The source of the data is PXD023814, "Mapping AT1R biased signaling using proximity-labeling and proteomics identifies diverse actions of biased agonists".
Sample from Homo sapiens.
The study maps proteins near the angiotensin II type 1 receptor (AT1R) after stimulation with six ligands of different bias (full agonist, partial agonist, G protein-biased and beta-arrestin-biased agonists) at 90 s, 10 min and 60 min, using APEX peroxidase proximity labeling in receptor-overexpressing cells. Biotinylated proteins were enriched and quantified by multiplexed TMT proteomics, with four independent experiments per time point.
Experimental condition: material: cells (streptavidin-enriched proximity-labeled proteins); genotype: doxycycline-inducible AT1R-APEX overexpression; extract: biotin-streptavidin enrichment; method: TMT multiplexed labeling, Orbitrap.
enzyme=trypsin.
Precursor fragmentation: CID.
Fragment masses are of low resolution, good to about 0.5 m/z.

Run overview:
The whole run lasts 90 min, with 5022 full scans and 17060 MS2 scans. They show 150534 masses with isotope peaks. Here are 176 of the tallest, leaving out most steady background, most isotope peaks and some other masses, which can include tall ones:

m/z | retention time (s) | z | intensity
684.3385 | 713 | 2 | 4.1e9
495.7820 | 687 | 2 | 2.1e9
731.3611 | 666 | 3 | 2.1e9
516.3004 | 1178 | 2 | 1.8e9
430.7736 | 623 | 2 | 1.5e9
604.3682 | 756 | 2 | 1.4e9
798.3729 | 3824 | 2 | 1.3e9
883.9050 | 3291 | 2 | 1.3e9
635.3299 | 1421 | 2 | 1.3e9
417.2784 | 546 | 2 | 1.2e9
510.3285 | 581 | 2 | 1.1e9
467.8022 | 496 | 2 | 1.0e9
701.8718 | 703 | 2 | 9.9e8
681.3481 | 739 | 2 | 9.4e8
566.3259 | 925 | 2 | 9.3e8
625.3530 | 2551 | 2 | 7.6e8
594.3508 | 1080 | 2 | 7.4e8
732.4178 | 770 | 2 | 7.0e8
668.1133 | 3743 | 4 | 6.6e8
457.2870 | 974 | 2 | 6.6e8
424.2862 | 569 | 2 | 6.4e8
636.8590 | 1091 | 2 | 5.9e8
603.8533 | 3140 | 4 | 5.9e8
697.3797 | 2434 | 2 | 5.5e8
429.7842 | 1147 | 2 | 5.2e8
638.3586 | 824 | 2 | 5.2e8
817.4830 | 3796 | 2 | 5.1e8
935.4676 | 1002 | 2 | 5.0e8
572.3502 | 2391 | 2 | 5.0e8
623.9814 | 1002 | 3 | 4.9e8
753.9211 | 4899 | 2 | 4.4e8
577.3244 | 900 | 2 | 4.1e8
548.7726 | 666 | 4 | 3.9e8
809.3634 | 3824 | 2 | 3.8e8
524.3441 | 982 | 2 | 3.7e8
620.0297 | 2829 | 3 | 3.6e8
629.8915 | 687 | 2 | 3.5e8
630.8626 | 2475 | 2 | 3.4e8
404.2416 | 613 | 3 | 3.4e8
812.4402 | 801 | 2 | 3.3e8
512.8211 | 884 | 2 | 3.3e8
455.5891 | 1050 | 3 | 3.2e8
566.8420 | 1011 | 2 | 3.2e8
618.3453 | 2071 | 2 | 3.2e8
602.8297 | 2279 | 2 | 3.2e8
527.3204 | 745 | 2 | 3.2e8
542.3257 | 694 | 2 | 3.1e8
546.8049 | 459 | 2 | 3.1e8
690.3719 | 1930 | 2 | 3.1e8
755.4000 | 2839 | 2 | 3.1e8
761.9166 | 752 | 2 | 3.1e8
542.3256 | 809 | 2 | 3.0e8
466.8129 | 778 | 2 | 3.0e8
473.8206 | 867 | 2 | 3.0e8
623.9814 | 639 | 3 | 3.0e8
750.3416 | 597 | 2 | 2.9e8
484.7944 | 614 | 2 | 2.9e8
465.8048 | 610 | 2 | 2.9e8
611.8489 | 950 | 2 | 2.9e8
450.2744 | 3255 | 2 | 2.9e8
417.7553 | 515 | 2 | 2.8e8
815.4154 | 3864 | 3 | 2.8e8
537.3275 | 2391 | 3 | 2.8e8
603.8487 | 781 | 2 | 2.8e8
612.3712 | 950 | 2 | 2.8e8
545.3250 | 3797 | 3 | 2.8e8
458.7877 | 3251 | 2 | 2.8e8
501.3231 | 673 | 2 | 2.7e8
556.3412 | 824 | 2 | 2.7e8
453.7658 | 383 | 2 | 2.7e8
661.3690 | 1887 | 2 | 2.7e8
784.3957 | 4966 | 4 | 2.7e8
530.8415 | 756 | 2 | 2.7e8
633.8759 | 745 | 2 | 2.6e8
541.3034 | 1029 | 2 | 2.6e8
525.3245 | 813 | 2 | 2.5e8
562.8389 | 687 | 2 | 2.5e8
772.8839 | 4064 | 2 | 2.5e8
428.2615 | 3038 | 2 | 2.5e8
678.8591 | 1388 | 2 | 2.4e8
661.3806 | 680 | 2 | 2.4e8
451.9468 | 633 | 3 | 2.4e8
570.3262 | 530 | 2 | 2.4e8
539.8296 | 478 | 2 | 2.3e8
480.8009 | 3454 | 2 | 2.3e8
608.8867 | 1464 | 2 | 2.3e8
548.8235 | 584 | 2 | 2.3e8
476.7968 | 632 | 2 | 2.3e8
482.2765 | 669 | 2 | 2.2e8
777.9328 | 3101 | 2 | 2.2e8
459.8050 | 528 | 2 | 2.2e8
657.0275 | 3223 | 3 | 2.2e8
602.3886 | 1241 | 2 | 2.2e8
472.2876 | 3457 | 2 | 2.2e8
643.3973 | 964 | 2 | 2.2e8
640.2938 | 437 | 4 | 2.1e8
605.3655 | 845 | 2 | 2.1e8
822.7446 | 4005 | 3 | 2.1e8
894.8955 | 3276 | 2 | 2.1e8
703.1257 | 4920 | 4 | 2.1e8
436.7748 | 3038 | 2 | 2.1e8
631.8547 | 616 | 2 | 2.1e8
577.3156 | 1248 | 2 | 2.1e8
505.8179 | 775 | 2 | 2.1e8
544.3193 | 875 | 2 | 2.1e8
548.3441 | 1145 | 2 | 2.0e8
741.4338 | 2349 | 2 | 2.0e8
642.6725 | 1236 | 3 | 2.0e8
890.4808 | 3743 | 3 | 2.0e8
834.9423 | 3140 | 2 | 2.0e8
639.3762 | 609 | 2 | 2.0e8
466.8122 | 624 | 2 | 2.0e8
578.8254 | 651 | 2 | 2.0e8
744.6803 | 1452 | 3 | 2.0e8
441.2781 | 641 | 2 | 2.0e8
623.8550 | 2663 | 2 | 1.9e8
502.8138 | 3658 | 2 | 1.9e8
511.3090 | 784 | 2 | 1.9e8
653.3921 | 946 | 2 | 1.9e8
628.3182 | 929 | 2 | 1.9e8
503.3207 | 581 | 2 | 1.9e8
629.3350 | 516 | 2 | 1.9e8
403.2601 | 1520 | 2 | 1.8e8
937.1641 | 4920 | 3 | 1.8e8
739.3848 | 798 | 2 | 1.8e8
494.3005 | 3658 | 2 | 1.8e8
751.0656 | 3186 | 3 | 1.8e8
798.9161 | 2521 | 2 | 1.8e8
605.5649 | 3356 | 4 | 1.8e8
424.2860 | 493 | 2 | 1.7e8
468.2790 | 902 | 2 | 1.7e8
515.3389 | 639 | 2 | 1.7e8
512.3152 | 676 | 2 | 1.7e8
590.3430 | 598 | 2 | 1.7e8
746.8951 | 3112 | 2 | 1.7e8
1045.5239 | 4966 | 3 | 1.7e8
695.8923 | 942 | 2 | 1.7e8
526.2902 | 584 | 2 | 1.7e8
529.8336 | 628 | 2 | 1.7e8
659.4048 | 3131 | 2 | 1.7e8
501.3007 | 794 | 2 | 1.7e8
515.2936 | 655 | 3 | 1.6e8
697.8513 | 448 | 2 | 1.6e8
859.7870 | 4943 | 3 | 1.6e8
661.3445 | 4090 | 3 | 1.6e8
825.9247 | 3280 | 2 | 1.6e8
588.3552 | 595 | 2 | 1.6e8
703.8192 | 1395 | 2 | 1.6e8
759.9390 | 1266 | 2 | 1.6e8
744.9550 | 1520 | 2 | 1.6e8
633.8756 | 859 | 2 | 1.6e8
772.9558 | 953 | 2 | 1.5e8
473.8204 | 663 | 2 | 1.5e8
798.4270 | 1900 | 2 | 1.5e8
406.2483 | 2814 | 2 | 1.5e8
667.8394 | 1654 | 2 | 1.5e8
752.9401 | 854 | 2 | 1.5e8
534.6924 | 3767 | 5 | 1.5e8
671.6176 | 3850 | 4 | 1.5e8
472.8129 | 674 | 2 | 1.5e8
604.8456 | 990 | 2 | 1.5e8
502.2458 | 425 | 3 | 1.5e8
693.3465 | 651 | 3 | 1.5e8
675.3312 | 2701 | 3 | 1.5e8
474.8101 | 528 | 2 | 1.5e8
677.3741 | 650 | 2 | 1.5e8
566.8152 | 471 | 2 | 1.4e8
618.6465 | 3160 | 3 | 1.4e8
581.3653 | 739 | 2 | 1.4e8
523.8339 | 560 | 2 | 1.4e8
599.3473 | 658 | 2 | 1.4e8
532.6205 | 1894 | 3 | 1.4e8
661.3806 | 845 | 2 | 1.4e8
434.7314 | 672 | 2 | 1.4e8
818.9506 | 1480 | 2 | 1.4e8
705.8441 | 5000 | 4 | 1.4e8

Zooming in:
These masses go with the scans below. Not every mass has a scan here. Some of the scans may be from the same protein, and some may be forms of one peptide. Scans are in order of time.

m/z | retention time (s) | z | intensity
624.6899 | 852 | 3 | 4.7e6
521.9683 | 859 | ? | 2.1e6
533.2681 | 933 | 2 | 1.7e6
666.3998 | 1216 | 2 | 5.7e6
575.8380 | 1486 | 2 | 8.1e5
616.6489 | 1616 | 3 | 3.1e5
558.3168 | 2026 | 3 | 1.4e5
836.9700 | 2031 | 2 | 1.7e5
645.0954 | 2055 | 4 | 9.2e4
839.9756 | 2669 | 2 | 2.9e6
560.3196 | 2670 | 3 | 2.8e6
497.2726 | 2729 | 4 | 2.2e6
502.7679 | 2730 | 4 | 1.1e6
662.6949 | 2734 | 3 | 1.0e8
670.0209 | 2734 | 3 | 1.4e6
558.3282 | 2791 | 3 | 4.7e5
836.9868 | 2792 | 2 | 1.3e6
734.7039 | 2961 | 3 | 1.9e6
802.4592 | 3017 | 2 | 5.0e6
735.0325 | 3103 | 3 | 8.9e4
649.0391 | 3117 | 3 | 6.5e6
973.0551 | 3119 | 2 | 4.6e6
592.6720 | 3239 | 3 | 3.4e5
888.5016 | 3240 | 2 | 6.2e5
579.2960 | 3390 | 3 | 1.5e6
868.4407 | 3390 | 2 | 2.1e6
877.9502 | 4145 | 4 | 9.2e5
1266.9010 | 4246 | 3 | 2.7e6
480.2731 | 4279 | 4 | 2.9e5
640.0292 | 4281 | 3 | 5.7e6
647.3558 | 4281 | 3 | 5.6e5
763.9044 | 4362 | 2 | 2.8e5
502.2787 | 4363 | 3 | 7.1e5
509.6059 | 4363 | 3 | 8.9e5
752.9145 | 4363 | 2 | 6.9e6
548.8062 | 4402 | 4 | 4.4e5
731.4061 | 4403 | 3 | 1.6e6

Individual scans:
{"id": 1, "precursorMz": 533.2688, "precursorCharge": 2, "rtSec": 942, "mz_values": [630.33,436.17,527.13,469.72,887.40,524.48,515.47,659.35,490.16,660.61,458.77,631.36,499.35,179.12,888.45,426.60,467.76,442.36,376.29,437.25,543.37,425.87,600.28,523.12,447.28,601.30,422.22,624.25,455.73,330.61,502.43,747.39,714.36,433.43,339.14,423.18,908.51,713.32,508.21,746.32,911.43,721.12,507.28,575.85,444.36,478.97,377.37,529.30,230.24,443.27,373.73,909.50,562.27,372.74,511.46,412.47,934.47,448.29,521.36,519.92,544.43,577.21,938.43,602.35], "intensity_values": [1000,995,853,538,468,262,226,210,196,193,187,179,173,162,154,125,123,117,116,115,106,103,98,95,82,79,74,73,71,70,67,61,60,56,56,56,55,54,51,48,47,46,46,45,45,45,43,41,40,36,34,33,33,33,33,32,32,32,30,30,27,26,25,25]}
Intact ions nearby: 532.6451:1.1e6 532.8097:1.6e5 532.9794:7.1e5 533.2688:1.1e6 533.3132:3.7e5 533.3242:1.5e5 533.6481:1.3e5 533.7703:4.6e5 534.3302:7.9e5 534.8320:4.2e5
ID: (tmt)-LVTSPC(cam)C(cam) - highly likely
Identified fragments: y1 +C(cam) = 179.12 | y2 +C(cam) = 339.14 | y3 +P = 436.17 | y4 +S = 523.12 | y5 +T = 624.25 | b2 +(tmt)-LV = 442.36 | b3 +T = 543.37 | b4 +S = 630.33 | b6 +PC(cam) = 887.40 | a3 = 515.47 | p-H2O++ = 524.48 | y3 iso1 = 437.25 | b2 iso1 = 443.27 | b3 iso1 = 544.43 | b4 iso1 = 631.36 | b6 iso1 = 888.45

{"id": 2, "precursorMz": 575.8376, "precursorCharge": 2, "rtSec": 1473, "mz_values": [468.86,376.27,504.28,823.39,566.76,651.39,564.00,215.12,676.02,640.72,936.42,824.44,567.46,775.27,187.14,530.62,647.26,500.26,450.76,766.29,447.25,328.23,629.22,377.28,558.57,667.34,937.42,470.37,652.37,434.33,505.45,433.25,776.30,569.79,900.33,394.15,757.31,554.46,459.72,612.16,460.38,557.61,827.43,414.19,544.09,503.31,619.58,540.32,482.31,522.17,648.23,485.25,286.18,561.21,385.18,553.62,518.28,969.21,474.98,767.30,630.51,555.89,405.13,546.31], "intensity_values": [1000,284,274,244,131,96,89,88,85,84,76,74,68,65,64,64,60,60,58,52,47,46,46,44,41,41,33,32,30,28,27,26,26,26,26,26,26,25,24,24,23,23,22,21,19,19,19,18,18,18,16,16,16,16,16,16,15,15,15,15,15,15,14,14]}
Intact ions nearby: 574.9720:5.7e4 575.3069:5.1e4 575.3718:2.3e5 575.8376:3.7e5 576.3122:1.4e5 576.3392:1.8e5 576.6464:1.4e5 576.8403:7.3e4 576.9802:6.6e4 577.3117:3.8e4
ID: TIIGDFQK(tmt) - almost certain
Identified fragments: y1 +K(tmt) = 376.27 | y2 +Q = 504.28 | y3 +F = 651.39 | y4 +D = 766.29 | y5 +G = 823.39 | y6 +I = 936.42 | y6++ = 468.86 | b2 +TI = 215.12 | b3 +I = 328.23 | b4 +G = 385.18 | b5 +D = 500.26 | b6 +F = 647.26 | b7 +Q = 775.27 | b6-H2O = 629.22 | b7-H2O = 757.31 | a2 = 187.14 | p-H2O++ = 566.76 | y1 iso1 = 377.28 | y2 iso1 = 505.45 | b6 iso1 = 648.23 | y3 iso1 = 652.37 | y4 iso1 = 767.30 | b7 iso1 = 776.30 | y5 iso1 = 824.44 | y6 iso1 = 937.42

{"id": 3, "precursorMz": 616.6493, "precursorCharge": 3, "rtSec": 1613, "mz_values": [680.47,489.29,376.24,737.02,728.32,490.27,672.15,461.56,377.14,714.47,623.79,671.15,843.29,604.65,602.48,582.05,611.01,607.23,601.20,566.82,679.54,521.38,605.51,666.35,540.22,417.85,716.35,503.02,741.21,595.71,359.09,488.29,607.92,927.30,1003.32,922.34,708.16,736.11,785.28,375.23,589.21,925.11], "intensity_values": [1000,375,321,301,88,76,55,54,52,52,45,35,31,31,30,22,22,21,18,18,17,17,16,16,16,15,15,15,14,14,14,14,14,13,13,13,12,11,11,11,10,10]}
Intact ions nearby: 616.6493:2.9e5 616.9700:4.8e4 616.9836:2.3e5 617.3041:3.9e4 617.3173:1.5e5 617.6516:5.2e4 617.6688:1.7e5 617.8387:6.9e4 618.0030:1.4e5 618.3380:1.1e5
ID: (tmt)-YM(ox)STDC(cam)ENLLK(tmt) - almost certain
Identified fragments: y1 +K(tmt) = 376.24 | y2 +L = 489.29 | y3 +L = 602.48 | b5 = 843.29 | b8++ +C(cam)EN = 623.79 | b9++ +L = 680.47 | b10++ +L = 737.02 | b9-H2O++ = 671.15 | b4 or y10++ = 728.32 | y1 iso1 = 377.14 | y2 iso1 = 490.27

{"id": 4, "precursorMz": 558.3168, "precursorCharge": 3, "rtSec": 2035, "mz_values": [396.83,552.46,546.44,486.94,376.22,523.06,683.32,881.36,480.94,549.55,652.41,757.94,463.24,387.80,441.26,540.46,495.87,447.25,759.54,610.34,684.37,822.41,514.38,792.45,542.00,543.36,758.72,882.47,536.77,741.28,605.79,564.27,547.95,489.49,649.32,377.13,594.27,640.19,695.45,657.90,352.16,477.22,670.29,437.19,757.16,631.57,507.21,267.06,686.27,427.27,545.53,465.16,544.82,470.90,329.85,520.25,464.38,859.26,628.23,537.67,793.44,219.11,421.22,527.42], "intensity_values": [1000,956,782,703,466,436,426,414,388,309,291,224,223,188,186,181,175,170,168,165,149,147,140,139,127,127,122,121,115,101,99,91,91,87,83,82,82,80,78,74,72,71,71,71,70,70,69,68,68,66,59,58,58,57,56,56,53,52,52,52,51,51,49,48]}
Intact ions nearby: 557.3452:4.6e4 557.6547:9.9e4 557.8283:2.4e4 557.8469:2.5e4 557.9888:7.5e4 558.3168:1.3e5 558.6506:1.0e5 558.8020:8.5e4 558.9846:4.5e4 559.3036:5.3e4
ID: (tmt)-EPNLPTPMTSK(tmt) - almost certain
Identified fragments: y1 +K(tmt) = 376.22 | y2 +S = 463.24 | y3 +T = 564.27 | y4 +M = 695.45 | y5 +P = 792.45 | y5++ = 396.83 | y6++ +T = 447.25 | y7++ +P = 495.87 | y10++ +PNL = 657.90 | b4 = 683.32 | b6 +PT = 881.36 | b6++ = 441.26 | b9++ +PMT = 605.79 | y5-H2O++ = 387.80 | y8-H2O++ = 543.36 | b7-H2O++ = 480.94 | b8-H2O++ = 546.44 | y1 iso1 = 377.13 | y2 iso1 = 464.38 | b4 iso1 = 684.37 | y5 iso1 = 793.44 | b6 iso1 = 882.47

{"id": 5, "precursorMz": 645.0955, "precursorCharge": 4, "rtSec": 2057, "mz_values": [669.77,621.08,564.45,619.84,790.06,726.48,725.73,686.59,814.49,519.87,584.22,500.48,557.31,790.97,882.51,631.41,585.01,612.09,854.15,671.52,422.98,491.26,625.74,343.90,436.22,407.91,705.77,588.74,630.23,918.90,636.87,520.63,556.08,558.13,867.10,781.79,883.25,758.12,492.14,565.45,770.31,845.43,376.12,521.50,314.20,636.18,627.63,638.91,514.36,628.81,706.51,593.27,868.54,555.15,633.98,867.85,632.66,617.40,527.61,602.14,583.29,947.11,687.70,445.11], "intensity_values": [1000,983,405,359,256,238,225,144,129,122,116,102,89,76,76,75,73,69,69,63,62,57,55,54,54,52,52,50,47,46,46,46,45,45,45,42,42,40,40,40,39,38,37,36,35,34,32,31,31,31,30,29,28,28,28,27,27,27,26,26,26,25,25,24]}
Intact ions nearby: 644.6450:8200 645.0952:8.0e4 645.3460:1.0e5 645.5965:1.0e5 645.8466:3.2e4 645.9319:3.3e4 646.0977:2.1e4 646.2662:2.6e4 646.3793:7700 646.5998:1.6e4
ID: (tmt)-LTLEQGQQLVAEGHPGASQASAR - almost certain
Identified fragments: y11++ = 519.87 | y12++ +E = 584.22 | y13++ +A = 619.84 | y14++ +V = 669.77 | y15++ +L = 725.73 | b3 +(tmt)-LTL = 557.31 | b4 +E = 686.59 | b5 +Q = 814.49 | b7++ +GQ = 500.48 | b8++ +Q = 564.45 | b9++ +L = 621.08 | y16++ or b13-H2O++ = 790.06 | b4 iso1 = 687.70

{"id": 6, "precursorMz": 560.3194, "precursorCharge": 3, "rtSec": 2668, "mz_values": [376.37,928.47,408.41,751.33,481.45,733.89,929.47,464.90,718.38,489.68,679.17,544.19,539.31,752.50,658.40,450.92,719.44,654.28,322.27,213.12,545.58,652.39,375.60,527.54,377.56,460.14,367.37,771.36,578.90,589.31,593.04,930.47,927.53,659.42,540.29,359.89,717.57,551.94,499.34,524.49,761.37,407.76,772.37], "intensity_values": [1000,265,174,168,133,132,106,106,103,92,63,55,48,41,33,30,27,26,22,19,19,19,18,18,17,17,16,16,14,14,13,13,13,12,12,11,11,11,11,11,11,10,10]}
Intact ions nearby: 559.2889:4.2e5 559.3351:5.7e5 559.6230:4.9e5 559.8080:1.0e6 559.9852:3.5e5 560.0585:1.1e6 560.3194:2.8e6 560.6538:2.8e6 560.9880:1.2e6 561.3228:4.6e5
ID: (tmt)-PYVEPLPDYK(tmt) - almost certain
Identified fragments: y2 +YK(tmt) = 539.31 | y3 +D = 654.28 | y4 +P = 751.33 | y6++ +PL = 481.45 | b4 = 718.38 | b5++ +P = 408.41 | b6 +L = 928.47 | b6++ = 464.90 | y1 or y4++ = 376.37 | y2 iso1 = 540.29 | b4 iso1 = 719.44 | y4 iso1 = 752.50 | b6 iso1 = 929.47

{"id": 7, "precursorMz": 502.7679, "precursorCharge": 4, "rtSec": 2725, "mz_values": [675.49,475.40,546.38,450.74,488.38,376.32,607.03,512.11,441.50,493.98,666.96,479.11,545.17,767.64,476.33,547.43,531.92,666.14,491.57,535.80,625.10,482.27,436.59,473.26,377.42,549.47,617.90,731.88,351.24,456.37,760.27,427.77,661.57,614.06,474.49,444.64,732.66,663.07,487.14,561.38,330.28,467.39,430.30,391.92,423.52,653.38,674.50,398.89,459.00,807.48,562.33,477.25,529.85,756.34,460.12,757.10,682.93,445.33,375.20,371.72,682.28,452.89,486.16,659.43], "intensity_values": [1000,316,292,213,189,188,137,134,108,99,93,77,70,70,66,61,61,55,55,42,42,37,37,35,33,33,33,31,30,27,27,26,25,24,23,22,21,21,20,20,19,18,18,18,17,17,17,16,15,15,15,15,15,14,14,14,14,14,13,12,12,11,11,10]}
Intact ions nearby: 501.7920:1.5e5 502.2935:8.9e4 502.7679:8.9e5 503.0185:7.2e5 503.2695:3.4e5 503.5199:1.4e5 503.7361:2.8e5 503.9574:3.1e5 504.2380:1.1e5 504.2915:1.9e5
ID: (tmt)-SLTNDWEDHLAVK(tmt) plus a sodium ion in place of a proton (+21.982 Da), site not determined - highly likely
Identified fragments: y1 +K(tmt) = 376.32 | y2 +V = 475.40 | y3 +A = 546.38 | y6++ +DHL = 456.37 | y7++ +E(na) = 531.92 | y8++ +W = 625.10 | b8++ = 607.03 | b9++ +H = 675.49 | b10++ +L = 731.88 | y1 iso1 = 377.42 | y2 iso1 = 476.33 | y3 iso1 = 547.43

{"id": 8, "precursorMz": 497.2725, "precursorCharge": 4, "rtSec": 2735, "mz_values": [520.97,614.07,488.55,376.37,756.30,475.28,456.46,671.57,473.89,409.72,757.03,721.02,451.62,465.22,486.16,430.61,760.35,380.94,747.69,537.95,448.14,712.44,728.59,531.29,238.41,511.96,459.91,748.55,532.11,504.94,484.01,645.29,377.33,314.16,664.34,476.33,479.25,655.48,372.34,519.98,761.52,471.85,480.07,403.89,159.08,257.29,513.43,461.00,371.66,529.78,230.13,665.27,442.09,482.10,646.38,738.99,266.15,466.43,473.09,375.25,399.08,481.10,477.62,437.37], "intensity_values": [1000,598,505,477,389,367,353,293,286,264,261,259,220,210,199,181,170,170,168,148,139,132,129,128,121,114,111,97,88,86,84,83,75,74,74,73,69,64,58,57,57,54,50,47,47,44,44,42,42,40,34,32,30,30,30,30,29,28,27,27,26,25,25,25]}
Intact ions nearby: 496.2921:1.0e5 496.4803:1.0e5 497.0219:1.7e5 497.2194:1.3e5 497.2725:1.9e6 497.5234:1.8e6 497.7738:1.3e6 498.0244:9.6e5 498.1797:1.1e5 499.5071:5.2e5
Against scan 7, this peptide measures about 21.98 Da lighter. Shared peaks include that scan's y1, y2 and y6++. Moved by the same mass, divided by the ion's charge: that scan's b9++ to 664.34, b10++ to 721.02, y7++ to 520.97, y8++ to 614.07.
ID: (tmt)-SLTNDWEDHLAVK(tmt) - almost certain
Identified fragments: y1 +K(tmt) = 376.37 | y2 +V = 475.28 | y2++ = 238.41 | y6++ = 456.46 | y7++ +E = 520.97 | y8++ +W = 614.07 | y8+++ = 409.72 | y9++ +D = 671.57 | y10++ +N = 728.59 | y10+++ = 486.16 | b3 +(tmt)-SLT = 531.29 | b4 +N = 645.29 | b5 +D = 760.35 | b6++ +W = 473.89 | b9++ +EDH = 664.34 | b10++ +L = 721.02 | b11++ +A = 756.30 | imm W = 159.08 | y1 iso1 = 377.33 | y2 iso1 = 476.33 | b4 iso1 = 646.38 | b5 iso1 = 761.52

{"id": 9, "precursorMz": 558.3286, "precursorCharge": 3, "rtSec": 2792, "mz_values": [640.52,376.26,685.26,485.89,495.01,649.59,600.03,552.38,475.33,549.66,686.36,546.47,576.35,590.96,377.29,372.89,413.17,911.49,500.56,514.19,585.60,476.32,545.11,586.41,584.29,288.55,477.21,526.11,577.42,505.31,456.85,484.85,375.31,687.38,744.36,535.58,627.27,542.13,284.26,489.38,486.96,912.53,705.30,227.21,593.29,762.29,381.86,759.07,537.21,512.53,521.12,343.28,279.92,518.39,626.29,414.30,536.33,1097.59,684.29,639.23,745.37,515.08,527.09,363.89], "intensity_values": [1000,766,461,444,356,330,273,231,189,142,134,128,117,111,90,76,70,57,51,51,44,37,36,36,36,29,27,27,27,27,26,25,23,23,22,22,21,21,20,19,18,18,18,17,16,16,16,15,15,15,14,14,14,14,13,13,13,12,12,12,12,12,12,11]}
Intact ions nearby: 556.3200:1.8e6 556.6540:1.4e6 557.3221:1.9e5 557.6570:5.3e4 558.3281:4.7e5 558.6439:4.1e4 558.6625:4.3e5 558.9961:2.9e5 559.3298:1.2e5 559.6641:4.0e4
ID: (tmt)-GIWVPEGETVK(tmt) - almost certain
Identified fragments: y1 +K(tmt) = 376.26 | y2 +V = 475.33 | y3 +T = 576.35 | y7++ = 495.01 | b4 = 685.26 | b6 +PE = 911.49 | b7++ +G = 484.85 | b8 +E = 1097.59 | b8++ = 549.66 | b9++ +T = 600.03 | b10++ +V = 649.59 | y5-H2O++ = 372.89 | y7-H2O++ = 485.89 | b9-H2O++ = 590.96 | b10-H2O++ = 640.52 | p-H2O+++ = 552.38 | y1 iso1 = 377.29 | y2 iso1 = 476.32 | y3 iso1 = 577.42 | b4 iso1 = 686.36 | b6 iso1 = 912.53

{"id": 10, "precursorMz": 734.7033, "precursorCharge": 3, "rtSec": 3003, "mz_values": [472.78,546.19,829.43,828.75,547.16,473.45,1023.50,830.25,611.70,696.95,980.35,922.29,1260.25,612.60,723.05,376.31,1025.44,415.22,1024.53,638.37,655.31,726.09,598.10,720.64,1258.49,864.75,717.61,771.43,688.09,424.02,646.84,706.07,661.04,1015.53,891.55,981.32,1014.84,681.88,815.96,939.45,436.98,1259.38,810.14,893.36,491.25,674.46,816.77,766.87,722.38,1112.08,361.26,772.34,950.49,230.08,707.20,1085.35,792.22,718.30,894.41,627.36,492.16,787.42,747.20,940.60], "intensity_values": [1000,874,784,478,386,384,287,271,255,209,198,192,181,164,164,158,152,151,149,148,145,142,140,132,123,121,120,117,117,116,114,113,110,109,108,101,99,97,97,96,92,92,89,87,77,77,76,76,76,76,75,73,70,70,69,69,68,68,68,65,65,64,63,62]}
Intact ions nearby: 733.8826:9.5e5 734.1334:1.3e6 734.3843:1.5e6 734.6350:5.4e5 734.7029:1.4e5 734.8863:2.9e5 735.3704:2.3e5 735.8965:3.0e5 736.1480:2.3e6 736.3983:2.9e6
ID: (tmt)-K(tmt)LEDFMSTMDANGER - almost certain
Identified fragments: y3 +GER = 361.26 | y5 +AN = 546.19 | y6 +D = 661.04 | y7 +M = 792.22 | y8 +T = 893.36 | y9 +S = 980.35 | y11 +FM = 1258.49 | b3 +(tmt)-K(tmt)LE = 829.43 | b3++ = 415.22 | b4++ +D = 472.78 | b7++ +FMS = 655.31 | b8++ +T = 706.07 | b9++ +M = 771.43 | b10++ +D = 828.75 | b11++ +A = 864.75 | b14++ +NGE = 1014.84 | b8-H2O++ = 696.95 | y5 iso1 = 547.16 | b3 iso1 = 830.25 | y9 iso1 = 981.32 | y11 iso1 = 1259.38

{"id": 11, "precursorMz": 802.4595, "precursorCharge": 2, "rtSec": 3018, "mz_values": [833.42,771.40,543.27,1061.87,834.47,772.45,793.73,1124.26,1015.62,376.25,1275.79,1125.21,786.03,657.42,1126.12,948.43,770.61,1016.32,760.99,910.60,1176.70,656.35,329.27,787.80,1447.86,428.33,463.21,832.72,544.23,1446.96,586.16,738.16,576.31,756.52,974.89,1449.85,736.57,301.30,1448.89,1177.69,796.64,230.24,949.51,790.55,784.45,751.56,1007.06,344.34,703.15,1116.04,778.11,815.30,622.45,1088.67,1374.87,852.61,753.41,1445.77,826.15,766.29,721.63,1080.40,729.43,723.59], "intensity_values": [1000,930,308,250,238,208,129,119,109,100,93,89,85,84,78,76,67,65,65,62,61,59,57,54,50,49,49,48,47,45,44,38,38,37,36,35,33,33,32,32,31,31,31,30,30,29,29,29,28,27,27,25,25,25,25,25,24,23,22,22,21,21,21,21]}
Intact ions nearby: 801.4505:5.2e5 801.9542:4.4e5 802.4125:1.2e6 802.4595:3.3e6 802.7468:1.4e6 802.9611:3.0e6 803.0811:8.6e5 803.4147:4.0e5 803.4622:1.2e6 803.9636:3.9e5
ID: (tmt)-VVDLDPC(cam)LSK(tmt) - almost certain
Identified fragments: y1 +K(tmt) = 376.25 | y2 +S = 463.21 | y3 +L = 576.31 | y5 +PC(cam) = 833.42 | y6 +D = 948.43 | y8 +DL = 1176.70 | y9 +V = 1275.79 | b1 +(tmt)-V = 329.27 | b2 +V = 428.33 | b3 +D = 543.27 | b4 +L = 656.35 | b5 +D = 771.40 | b5-H2O = 753.41 | a1 = 301.30 | p-H2O++ = 793.73 | b3 iso1 = 544.23 | b5 iso1 = 772.45 | y5 iso1 = 834.47 | y6 iso1 = 949.51 | y8 iso1 = 1177.69

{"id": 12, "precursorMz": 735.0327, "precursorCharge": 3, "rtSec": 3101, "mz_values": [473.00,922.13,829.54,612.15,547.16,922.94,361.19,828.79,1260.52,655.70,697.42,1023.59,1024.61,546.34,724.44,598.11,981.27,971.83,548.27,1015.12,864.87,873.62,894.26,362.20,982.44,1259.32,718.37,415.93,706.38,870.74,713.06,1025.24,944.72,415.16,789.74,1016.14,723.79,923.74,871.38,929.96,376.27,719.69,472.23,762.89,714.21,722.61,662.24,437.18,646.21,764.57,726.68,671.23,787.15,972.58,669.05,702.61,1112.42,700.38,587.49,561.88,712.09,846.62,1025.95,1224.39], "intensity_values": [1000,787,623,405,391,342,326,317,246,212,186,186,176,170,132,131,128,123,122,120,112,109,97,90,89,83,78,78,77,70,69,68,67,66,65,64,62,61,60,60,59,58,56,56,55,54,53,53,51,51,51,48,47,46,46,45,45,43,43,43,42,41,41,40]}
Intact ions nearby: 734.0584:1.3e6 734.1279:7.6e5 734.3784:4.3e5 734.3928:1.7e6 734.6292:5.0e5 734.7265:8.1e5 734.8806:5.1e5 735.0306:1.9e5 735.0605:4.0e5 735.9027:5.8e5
Compared with scan 10, the neutral mass is about 0.99 Da heavier. Recurring here: scan 10's b3, b4++, b7++, b10++, b11++, b14++ and y3.
ID: (tmt)-K(tmt)LEDFMSTMDAN(deam)GER - almost certain
Identified fragments: y3 +GER = 361.19 | y5 +AN(deam) = 547.16 | y6 +D = 662.24 | y8 +TM = 894.26 | y9 +S = 981.27 | y10 +M = 1112.42 | y11 +F = 1259.32 | b1 +(tmt)-K(tmt) = 587.49 | b2 +L = 700.38 | b3 +E = 829.54 | b4++ +D = 473.00 | b5++ +F = 546.34 | b6++ +M = 612.15 | b7++ +S = 655.70 | b10++ +TMD = 828.79 | b11++ +A = 864.87 | b12++ +N(deam) = 922.13 | b14++ +GE = 1015.12 | y3 iso1 = 362.20 | y5 iso1 = 548.27 | y9 iso1 = 982.44

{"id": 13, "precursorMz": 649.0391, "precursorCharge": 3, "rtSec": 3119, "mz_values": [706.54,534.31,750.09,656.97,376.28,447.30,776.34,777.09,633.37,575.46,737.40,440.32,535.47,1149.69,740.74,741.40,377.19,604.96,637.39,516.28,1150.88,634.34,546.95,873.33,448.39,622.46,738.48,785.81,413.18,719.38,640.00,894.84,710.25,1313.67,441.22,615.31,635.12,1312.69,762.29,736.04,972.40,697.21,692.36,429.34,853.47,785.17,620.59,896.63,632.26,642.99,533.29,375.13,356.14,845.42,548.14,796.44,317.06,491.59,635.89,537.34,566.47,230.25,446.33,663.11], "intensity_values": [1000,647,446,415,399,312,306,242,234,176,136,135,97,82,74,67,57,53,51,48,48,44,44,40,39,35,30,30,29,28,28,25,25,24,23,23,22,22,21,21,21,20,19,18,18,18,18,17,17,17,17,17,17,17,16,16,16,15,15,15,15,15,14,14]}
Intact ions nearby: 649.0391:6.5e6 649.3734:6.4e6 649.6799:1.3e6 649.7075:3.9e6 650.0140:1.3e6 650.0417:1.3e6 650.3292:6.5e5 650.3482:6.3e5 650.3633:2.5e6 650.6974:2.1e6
ID: (tmt)-PLPLSPEEGYVSAK(tmt) - almost certain
Identified fragments: y1 +K(tmt) = 376.28 | y2 +A = 447.30 | y3 +S = 534.31 | y4 +V = 633.37 | y9++ = 604.96 | b2 +(tmt)-PL = 440.32 | b3 +P = 537.34 | b5 +LS = 737.40 | b8++ +PEE = 546.95 | b9 +G = 1149.69 | b9++ = 575.46 | b10 +Y = 1312.69 | b10++ = 656.97 | b11++ +V = 706.54 | b12++ +S = 750.09 | y3-H2O = 516.28 | y4-H2O = 615.31 | b5-H2O = 719.38 | b13-H2O++ = 776.34 | a4 = 622.46 | y1 iso1 = 377.19 | b2 iso1 = 441.22 | y2 iso1 = 448.39 | y3 iso1 = 535.47 | y4 iso1 = 634.34 | b5 iso1 = 738.48 | b9 iso1 = 1150.88

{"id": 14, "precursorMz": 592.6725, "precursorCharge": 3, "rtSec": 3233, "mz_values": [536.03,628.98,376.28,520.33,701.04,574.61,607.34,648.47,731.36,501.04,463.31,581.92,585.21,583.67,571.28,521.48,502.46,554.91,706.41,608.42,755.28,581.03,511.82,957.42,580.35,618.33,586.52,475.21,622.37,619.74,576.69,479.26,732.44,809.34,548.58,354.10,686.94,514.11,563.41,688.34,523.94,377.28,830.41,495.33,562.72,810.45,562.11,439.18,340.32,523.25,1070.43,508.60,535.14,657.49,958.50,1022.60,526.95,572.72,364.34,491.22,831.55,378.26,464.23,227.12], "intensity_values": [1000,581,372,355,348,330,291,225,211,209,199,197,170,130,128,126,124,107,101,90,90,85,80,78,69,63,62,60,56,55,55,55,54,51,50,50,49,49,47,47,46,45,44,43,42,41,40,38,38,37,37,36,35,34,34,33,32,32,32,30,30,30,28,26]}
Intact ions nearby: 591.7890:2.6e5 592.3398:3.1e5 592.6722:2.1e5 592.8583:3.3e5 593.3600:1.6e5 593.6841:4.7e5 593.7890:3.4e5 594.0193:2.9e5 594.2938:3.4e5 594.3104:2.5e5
ID: (tmt)-EVC(cam)IPEIVSGSK(tmt) - almost certain
Identified fragments: y1 +K(tmt) = 376.28 | y2 +S = 463.31 | y3 +G = 520.33 | y4 +S = 607.34 | y5 +V = 706.41 | y8++ +PEI = 523.25 | b3 +(tmt)-EVC(cam) = 618.33 | b4 +I = 731.36 | b6 +PE = 957.42 | b6++ = 479.26 | b7++ +I = 536.03 | b8++ +V = 585.21 | b9++ +S = 628.98 | b10++ +G = 657.49 | b11++ +S = 701.04 | b10-H2O++ = 648.47 | y9-NH3++ or y9-H2O++ = 571.28 | y1 iso1 = 377.28 | y2 iso1 = 464.23 | y3 iso1 = 521.48 | y4 iso1 = 608.42 | b4 iso1 = 732.44 | b6 iso1 = 958.50

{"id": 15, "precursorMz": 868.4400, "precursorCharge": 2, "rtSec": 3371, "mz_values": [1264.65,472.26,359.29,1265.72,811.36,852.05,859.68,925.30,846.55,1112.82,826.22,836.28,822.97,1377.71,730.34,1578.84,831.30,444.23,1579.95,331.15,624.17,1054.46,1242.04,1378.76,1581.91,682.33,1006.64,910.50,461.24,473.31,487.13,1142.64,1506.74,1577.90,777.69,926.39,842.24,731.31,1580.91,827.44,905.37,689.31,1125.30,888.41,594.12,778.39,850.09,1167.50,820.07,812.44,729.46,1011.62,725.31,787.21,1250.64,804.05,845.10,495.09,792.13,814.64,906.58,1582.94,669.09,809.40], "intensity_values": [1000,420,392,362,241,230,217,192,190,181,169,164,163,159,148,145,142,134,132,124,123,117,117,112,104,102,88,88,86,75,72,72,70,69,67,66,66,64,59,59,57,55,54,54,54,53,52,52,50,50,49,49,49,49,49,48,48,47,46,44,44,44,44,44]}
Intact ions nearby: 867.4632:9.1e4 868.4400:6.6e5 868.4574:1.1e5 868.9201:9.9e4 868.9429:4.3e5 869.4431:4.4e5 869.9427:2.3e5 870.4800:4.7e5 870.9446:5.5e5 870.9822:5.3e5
ID: (tmt)-ELPIEVTMVC(cam)C(cam)R - almost certain
Identified fragments: y3 +C(cam)C(cam)R = 495.09 | y4 +V = 594.12 | y5 +M = 725.31 | y6 +T = 826.22 | y7 +V = 925.30 | y8 +E = 1054.46 | y9 +I = 1167.50 | y10 +P = 1264.65 | y11 +L = 1377.71 | y11++ = 689.31 | b1 +(tmt)-E = 359.29 | b2 +L = 472.26 | b4 +PI = 682.33 | b5 +E = 811.36 | b6 +V = 910.50 | b7 +T = 1011.62 | b8 +M = 1142.64 | y6-NH3 = 809.40 | a1 = 331.15 | a2 = 444.23 | p-H2O++ = 859.68 | b2 iso1 = 473.31 | b5 iso1 = 812.44 | y7 iso1 = 926.39 | y10 iso1 = 1265.72 | y11 iso1 = 1378.76

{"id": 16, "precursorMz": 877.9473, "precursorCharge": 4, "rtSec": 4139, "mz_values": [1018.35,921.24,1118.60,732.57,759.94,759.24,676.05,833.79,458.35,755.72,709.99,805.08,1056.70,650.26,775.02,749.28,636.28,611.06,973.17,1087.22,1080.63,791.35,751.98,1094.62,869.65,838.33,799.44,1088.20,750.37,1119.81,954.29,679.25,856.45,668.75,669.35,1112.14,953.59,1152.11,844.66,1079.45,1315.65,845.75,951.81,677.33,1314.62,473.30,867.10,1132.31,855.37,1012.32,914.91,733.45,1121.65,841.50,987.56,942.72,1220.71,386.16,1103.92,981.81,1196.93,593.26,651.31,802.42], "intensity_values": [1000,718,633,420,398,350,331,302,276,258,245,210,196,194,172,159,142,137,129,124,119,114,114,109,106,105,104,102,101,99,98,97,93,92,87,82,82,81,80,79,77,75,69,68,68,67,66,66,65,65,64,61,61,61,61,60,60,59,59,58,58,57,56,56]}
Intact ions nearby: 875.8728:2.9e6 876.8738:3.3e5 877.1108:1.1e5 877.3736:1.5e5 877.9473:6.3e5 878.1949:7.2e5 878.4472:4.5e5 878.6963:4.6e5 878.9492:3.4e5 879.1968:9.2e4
ID: no reliable match

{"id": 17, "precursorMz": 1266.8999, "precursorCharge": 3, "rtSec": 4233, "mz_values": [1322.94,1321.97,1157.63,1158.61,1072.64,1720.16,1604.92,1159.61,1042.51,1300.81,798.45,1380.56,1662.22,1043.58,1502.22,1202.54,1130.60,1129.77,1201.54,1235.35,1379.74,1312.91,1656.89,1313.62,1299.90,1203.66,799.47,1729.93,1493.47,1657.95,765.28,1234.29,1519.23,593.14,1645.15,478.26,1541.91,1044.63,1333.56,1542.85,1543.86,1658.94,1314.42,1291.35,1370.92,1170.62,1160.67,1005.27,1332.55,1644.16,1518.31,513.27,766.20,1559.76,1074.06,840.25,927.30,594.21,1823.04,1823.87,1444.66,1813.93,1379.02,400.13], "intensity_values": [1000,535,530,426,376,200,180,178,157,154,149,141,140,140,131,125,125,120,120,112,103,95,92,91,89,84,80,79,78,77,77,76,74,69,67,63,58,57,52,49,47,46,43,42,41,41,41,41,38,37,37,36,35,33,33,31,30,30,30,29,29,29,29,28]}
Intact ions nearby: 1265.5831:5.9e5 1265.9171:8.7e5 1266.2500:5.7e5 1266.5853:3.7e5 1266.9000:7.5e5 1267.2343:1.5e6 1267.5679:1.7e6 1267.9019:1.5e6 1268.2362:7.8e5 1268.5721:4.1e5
ID: (tmt)-LGLGIDEDDPTADDTSAAVTEEMPPLEGDDDTSR plus a sodium ion in place of a proton (+21.982 Da), site not determined - about even
Identified fragments: y4 = 478.26 | y5 +D = 593.14 | y7 +GD = 765.28 | y11 = 1201.54 | y12 +M = 1332.55 | y21++ = 1129.77 | y25++ = 1321.97 | y26++ +D = 1379.02 | b2 +(tmt)-LG = 400.13 | b3 +L = 513.27 | b6 +GID = 798.45 | b8 +ED = 1042.51 | b9 +D = 1157.63 | b13 = 1541.91 | b18++ = 1005.27 | b22++ = 1234.29 | b23++ +M = 1299.90 | y25-H2O++ or y25-NH3++ = 1312.91 | y33-NH3++ or y33-H2O++ = 1720.16 | y5 iso1 = 594.21 | y7 iso1 = 766.20 | b6 iso1 = 799.47 | b9 iso1 = 1158.61 | b13 iso1 = 1542.85

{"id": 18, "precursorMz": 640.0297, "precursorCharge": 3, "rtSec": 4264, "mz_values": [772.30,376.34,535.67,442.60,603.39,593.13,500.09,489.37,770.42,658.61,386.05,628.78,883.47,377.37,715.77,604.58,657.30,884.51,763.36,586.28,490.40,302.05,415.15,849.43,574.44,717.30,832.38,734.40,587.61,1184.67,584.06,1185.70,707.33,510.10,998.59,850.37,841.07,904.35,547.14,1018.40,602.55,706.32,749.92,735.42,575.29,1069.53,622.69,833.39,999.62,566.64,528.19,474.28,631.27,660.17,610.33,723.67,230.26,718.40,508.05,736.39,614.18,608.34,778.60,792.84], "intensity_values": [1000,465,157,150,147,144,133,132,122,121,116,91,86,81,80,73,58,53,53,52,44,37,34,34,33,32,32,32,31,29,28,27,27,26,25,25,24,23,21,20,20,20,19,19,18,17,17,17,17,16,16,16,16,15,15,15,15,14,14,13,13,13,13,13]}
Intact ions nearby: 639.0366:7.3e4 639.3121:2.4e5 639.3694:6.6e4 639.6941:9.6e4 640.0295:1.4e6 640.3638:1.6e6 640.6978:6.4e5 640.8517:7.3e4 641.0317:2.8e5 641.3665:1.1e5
ID: (tmt)-AENLLLDADMNIK(tmt) - almost certain
Identified fragments: y1 +K(tmt) = 376.34 | y2 +I = 489.37 | y3 +N = 603.39 | y4 +M = 734.40 | y5 +D = 849.43 | b4 = 657.30 | b5 +L = 770.42 | b6 +L = 883.47 | b6++ = 442.60 | b7 +D = 998.59 | b7++ = 500.09 | b8++ +A = 535.67 | b9 +D = 1184.67 | b9++ = 593.13 | b10++ +M = 658.61 | b11++ +N = 715.77 | b12++ +I = 772.30 | y3-NH3 = 586.28 | y4-NH3 = 717.30 | y5-NH3 = 832.38 | y1 iso1 = 377.37 | y2 iso1 = 490.40 | y3 iso1 = 604.58 | y4-NH3 iso1 = 718.40 | y4 iso1 = 735.42 | y5-NH3 iso1 = 833.39 | b6 iso1 = 884.51 | b7 iso1 = 999.62 | b9 iso1 = 1185.70

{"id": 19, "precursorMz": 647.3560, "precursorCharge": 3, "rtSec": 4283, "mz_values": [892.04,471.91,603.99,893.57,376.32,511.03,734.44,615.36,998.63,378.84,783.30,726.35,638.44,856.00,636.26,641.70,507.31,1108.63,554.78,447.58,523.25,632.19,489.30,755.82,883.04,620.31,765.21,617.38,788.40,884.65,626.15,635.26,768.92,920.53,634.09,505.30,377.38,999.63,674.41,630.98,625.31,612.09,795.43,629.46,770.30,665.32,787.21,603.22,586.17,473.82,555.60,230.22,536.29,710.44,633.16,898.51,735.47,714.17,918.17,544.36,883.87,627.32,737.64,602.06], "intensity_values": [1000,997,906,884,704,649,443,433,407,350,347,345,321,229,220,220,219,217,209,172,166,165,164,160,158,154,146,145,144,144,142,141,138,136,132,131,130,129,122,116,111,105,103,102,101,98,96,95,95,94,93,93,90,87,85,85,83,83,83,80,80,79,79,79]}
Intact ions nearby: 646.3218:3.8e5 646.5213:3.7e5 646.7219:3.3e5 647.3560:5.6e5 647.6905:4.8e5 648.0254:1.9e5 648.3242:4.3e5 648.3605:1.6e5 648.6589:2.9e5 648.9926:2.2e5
Compared with scan 18, the neutral mass is about 21.98 Da heavier. Recurring here: scan 18's b5, b7, y1, y2, y3 and y4. Shifted by that mass, divided by the ion's charge: scan 18's b9++ to 603.99, b11++ to 726.35, b12++ to 783.30.
ID: (tmt)-AENLLLDADMNIK(tmt) plus a sodium ion in place of a proton (+21.982 Da), site not determined - highly likely
Identified fragments: y1 +K(tmt) = 376.32 | y2 +I = 489.30 | y3 +N = 603.22 | y4 +M = 734.44 | y6++ +AD(na) = 471.91 | y11++ = 755.82 | b3 +(tmt)-AEN = 544.36 | b5 +LL = 770.30 | b7 +LD = 998.63 | b9++ +AD(na) = 603.99 | b11++ +MN = 726.35 | b12++ +I = 783.30 | p-H2O+++ = 641.70 | y1 iso1 = 377.38 | y4 iso1 = 735.47 | b7 iso1 = 999.63

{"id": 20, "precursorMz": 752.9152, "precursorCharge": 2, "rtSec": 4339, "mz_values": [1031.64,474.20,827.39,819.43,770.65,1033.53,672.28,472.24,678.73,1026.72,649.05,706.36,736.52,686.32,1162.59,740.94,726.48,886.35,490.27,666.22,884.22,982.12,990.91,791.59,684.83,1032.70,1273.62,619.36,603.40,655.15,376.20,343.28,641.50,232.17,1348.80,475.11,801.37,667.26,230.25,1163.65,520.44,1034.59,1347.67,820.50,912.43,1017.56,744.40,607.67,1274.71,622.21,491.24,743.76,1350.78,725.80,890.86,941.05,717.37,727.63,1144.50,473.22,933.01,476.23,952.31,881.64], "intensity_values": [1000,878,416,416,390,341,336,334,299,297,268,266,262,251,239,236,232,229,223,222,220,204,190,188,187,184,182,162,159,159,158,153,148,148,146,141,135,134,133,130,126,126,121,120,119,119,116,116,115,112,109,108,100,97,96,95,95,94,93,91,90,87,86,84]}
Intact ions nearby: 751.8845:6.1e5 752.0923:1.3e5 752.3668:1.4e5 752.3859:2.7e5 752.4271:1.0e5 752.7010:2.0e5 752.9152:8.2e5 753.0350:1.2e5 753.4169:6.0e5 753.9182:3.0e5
ID: (tmt)-IEFSLPDLEGR - almost certain
Identified fragments: y2 +GR = 232.17 | y4 +LE = 474.20 | y6 +PD = 686.32 | y8 +SL = 886.35 | y9 +F = 1033.53 | y10 +E = 1162.59 | b1 +(tmt)-I = 343.28 | b2 +E = 472.24 | b3 +F = 619.36 | b4 +S = 706.36 | b5 +L = 819.43 | b7 +PD = 1031.64 | b9 +LE = 1273.62 | b5-H2O = 801.37 | y10-H2O or b8 = 1144.50 | p-H2O++ = 743.76 | b2 iso1 = 473.22 | y4 iso1 = 475.11 | b5 iso1 = 820.50 | b7 iso1 = 1032.70 | y9 iso1 = 1034.59 | y10 iso1 = 1163.65 | b9 iso1 = 1274.71

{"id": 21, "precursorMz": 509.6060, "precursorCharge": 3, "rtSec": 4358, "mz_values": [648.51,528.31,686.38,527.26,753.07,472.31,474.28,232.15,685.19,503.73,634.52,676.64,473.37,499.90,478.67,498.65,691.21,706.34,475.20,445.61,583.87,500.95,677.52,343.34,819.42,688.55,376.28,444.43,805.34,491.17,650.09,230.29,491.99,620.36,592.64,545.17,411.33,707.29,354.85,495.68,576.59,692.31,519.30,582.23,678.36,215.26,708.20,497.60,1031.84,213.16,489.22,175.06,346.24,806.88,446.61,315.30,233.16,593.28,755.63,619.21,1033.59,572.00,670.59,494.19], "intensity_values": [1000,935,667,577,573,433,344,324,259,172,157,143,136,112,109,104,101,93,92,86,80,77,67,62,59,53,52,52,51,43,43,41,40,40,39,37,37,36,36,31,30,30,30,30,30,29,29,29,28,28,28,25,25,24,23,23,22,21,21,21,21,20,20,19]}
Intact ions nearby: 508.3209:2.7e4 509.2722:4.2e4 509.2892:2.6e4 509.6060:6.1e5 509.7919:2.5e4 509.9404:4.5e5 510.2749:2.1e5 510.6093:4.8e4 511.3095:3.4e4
Relative to scan 20, the neutral mass is about 21.98 Da heavier. Recurring here: that scan's b1, b2, b4, b5, y2 and y4.
ID: (tmt)-IEFSLPDLEGR with a sodium ion in place of a proton (+21.982 Da) (unlocalised) - highly likely
Identified fragments: y1 +R = 175.06 | y2 +G = 232.15 | y4 +LE = 474.28 | y6++ +PD(na) = 354.85 | y7++ +L = 411.33 | y9++ +FS = 528.31 | b1 +(tmt)-I = 343.34 | b2 +E = 472.31 | b4 +FS = 706.34 | b5 +L = 819.42 | b7++ +PD(na) = 527.26 | b9++ +LE = 648.51 | b10++ +G = 676.64 | a1 = 315.30 | p-H2O+++ = 503.73 | b2 iso1 = 473.37 | y4 iso1 = 475.20 | b4 iso1 = 707.29

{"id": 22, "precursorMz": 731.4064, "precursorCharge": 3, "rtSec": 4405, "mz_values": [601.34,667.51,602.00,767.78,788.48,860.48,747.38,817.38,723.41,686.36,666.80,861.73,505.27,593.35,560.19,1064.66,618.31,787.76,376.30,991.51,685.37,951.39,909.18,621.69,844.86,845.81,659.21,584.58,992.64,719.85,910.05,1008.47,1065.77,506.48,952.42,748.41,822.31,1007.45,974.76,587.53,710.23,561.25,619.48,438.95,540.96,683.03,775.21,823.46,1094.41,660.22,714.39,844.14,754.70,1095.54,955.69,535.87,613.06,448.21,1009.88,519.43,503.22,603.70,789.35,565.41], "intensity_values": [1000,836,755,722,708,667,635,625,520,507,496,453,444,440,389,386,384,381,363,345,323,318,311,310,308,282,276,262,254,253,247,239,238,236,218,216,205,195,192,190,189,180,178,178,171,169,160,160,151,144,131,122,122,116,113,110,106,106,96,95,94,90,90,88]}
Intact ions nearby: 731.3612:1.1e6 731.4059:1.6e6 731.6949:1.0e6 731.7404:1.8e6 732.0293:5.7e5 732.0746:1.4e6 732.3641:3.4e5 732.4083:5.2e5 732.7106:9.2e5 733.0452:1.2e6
ID: (tmt)-YGTLTGELHMIELEK(tmt) - almost certain
Identified fragments: y1 +K(tmt) = 376.30 | y2 +E = 505.27 | y3 +L = 618.31 | y4 +E = 747.38 | y5 +I = 860.48 | y6 +M = 991.51 | y8++ +LH = 621.69 | y9++ +E = 686.36 | b6 = 822.31 | b7 +E = 951.39 | b8 +L = 1064.66 | b9++ +H = 601.34 | b10++ +M = 666.80 | b11++ +I = 723.41 | b12++ +E = 787.76 | b13++ +L = 844.86 | b14++ +E = 909.18 | y10++ or b11-H2O++ = 714.39 | y3 iso1 = 619.48 | y4 iso1 = 748.41 | b7 iso1 = 952.42 | y6 iso1 = 992.64 | b8 iso1 = 1065.77

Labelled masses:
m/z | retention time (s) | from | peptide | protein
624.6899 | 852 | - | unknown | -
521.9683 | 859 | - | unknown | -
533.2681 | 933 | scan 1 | (tmt)-LVTSPC(cam)C(cam) | HSP90AA1
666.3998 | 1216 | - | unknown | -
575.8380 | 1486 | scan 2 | TIIGDFQK(tmt) | SYAP1
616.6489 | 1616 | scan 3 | (tmt)-YM(ox)STDC(cam)ENLLK(tmt) | MARK2 (or a close relative)
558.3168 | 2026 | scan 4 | (tmt)-EPNLPTPMTSK(tmt) | TNRC6B
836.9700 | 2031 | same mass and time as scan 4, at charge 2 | (tmt)-EPNLPTPMTSK(tmt) | TNRC6B
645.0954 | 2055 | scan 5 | (tmt)-LTLEQGQQLVAEGHPGASQASAR | SPTBN2
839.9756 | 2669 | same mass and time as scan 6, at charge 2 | (tmt)-PYVEPLPDYK(tmt) | MARK2
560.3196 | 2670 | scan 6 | (tmt)-PYVEPLPDYK(tmt) | MARK2
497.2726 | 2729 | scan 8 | (tmt)-SLTNDWEDHLAVK(tmt) | HSP90AA1 (or a close relative)
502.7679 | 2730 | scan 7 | (tmt)-SLTNDWEDHLAVK(tmt) + a sodium ion in place of a proton (+21.982 Da) (site open) | HSP90AA1 (or a close relative)
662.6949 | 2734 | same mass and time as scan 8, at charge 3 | (tmt)-SLTNDWEDHLAVK(tmt) | HSP90AA1 (or a close relative)
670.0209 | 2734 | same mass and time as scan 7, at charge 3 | (tmt)-SLTNDWEDHLAVK(tmt) with a sodium ion in place of a proton (+21.982 Da) (unlocalised) | HSP90AA1 (or a close relative)
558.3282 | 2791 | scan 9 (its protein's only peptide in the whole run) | (tmt)-GIWVPEGETVK(tmt) | ERBB4 (rests on one peptide)
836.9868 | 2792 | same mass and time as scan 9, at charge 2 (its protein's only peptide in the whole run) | (tmt)-GIWVPEGETVK(tmt) | ERBB4 (rests on one peptide)
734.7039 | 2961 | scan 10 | (tmt)-K(tmt)LEDFMSTMDANGER | SPTBN2
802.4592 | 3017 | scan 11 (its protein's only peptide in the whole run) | (tmt)-VVDLDPC(cam)LSK(tmt) | FAT1 (rests on one peptide)
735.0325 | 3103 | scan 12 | (tmt)-K(tmt)LEDFMSTMDAN(deam)GER | SPTBN2
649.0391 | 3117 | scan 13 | (tmt)-PLPLSPEEGYVSAK(tmt) | MPDZ
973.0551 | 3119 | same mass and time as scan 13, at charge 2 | (tmt)-PLPLSPEEGYVSAK(tmt) | MPDZ
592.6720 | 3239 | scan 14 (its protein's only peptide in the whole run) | (tmt)-EVC(cam)IPEIVSGSK(tmt) | STOX2 (rests on one peptide)
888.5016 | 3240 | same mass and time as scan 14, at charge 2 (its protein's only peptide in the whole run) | (tmt)-EVC(cam)IPEIVSGSK(tmt) | STOX2 (rests on one peptide)
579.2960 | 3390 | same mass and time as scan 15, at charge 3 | (tmt)-ELPIEVTMVC(cam)C(cam)R | MPDZ
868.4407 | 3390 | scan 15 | (tmt)-ELPIEVTMVC(cam)C(cam)R | MPDZ
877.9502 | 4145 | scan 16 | unknown | -
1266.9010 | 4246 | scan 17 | (tmt)-LGLGIDEDDPTADDTSAAVTEEMPPLEGDDDTSR, carrying a sodium ion in place of a proton (+21.982 Da) at an undetermined site (only a guess) | HSP90AA1, if the peptide is right
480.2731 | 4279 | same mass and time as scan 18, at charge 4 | (tmt)-AENLLLDADMNIK(tmt) | MARK2 (or a close relative)
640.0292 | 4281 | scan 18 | (tmt)-AENLLLDADMNIK(tmt) | MARK2 (or a close relative)
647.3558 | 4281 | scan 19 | (tmt)-AENLLLDADMNIK(tmt) and a sodium ion in place of a proton (+21.982 Da), position not fixed by the fragments | MARK2 (or a close relative)
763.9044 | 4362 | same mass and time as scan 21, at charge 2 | (tmt)-IEFSLPDLEGR + a sodium ion in place of a proton (+21.982 Da) (site open) | PSMC2
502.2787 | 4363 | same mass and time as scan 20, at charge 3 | (tmt)-IEFSLPDLEGR | PSMC2
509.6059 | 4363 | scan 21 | (tmt)-IEFSLPDLEGR with a sodium ion in place of a proton (+21.982 Da); the site is not settled | PSMC2
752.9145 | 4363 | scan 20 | (tmt)-IEFSLPDLEGR | PSMC2
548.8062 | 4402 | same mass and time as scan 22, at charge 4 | (tmt)-YGTLTGELHMIELEK(tmt) | MPDZ
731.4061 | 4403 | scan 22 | (tmt)-YGTLTGELHMIELEK(tmt) | MPDZ

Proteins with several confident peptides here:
- Scans 1, 7 and 8: 2 peptides of Heat shock protein HSP 90-alpha (HSP90AA1, P07900). These scans cover residues 315-327 and 592-598 of its 732 residues. 1 of the peptides could also come from a close relative. Scan 17 may belong here too.
- Scans 3, 6, 18 and 19: 3 peptides of Serine/threonine-protein kinase MARK2 (MARK2, Q7KZI7). These scans cover residues 178-190, 272-282 and 315-324 of its 788 residues. 2 of the peptides could also come from a close relative.
- Scans 5, 10 and 12: 2 peptides of Spectrin beta chain, non-erythrocytic 2 (SPTBN2, O15020). These scans cover residues 699-721 and 1213-1227 of its 2390 residues.
- Scans 13, 15 and 22: 3 peptides of Multiple PDZ domain protein (MPDZ, O75970). These scans cover residues 621-632, 786-799 and 1341-1355 of its 2070 residues.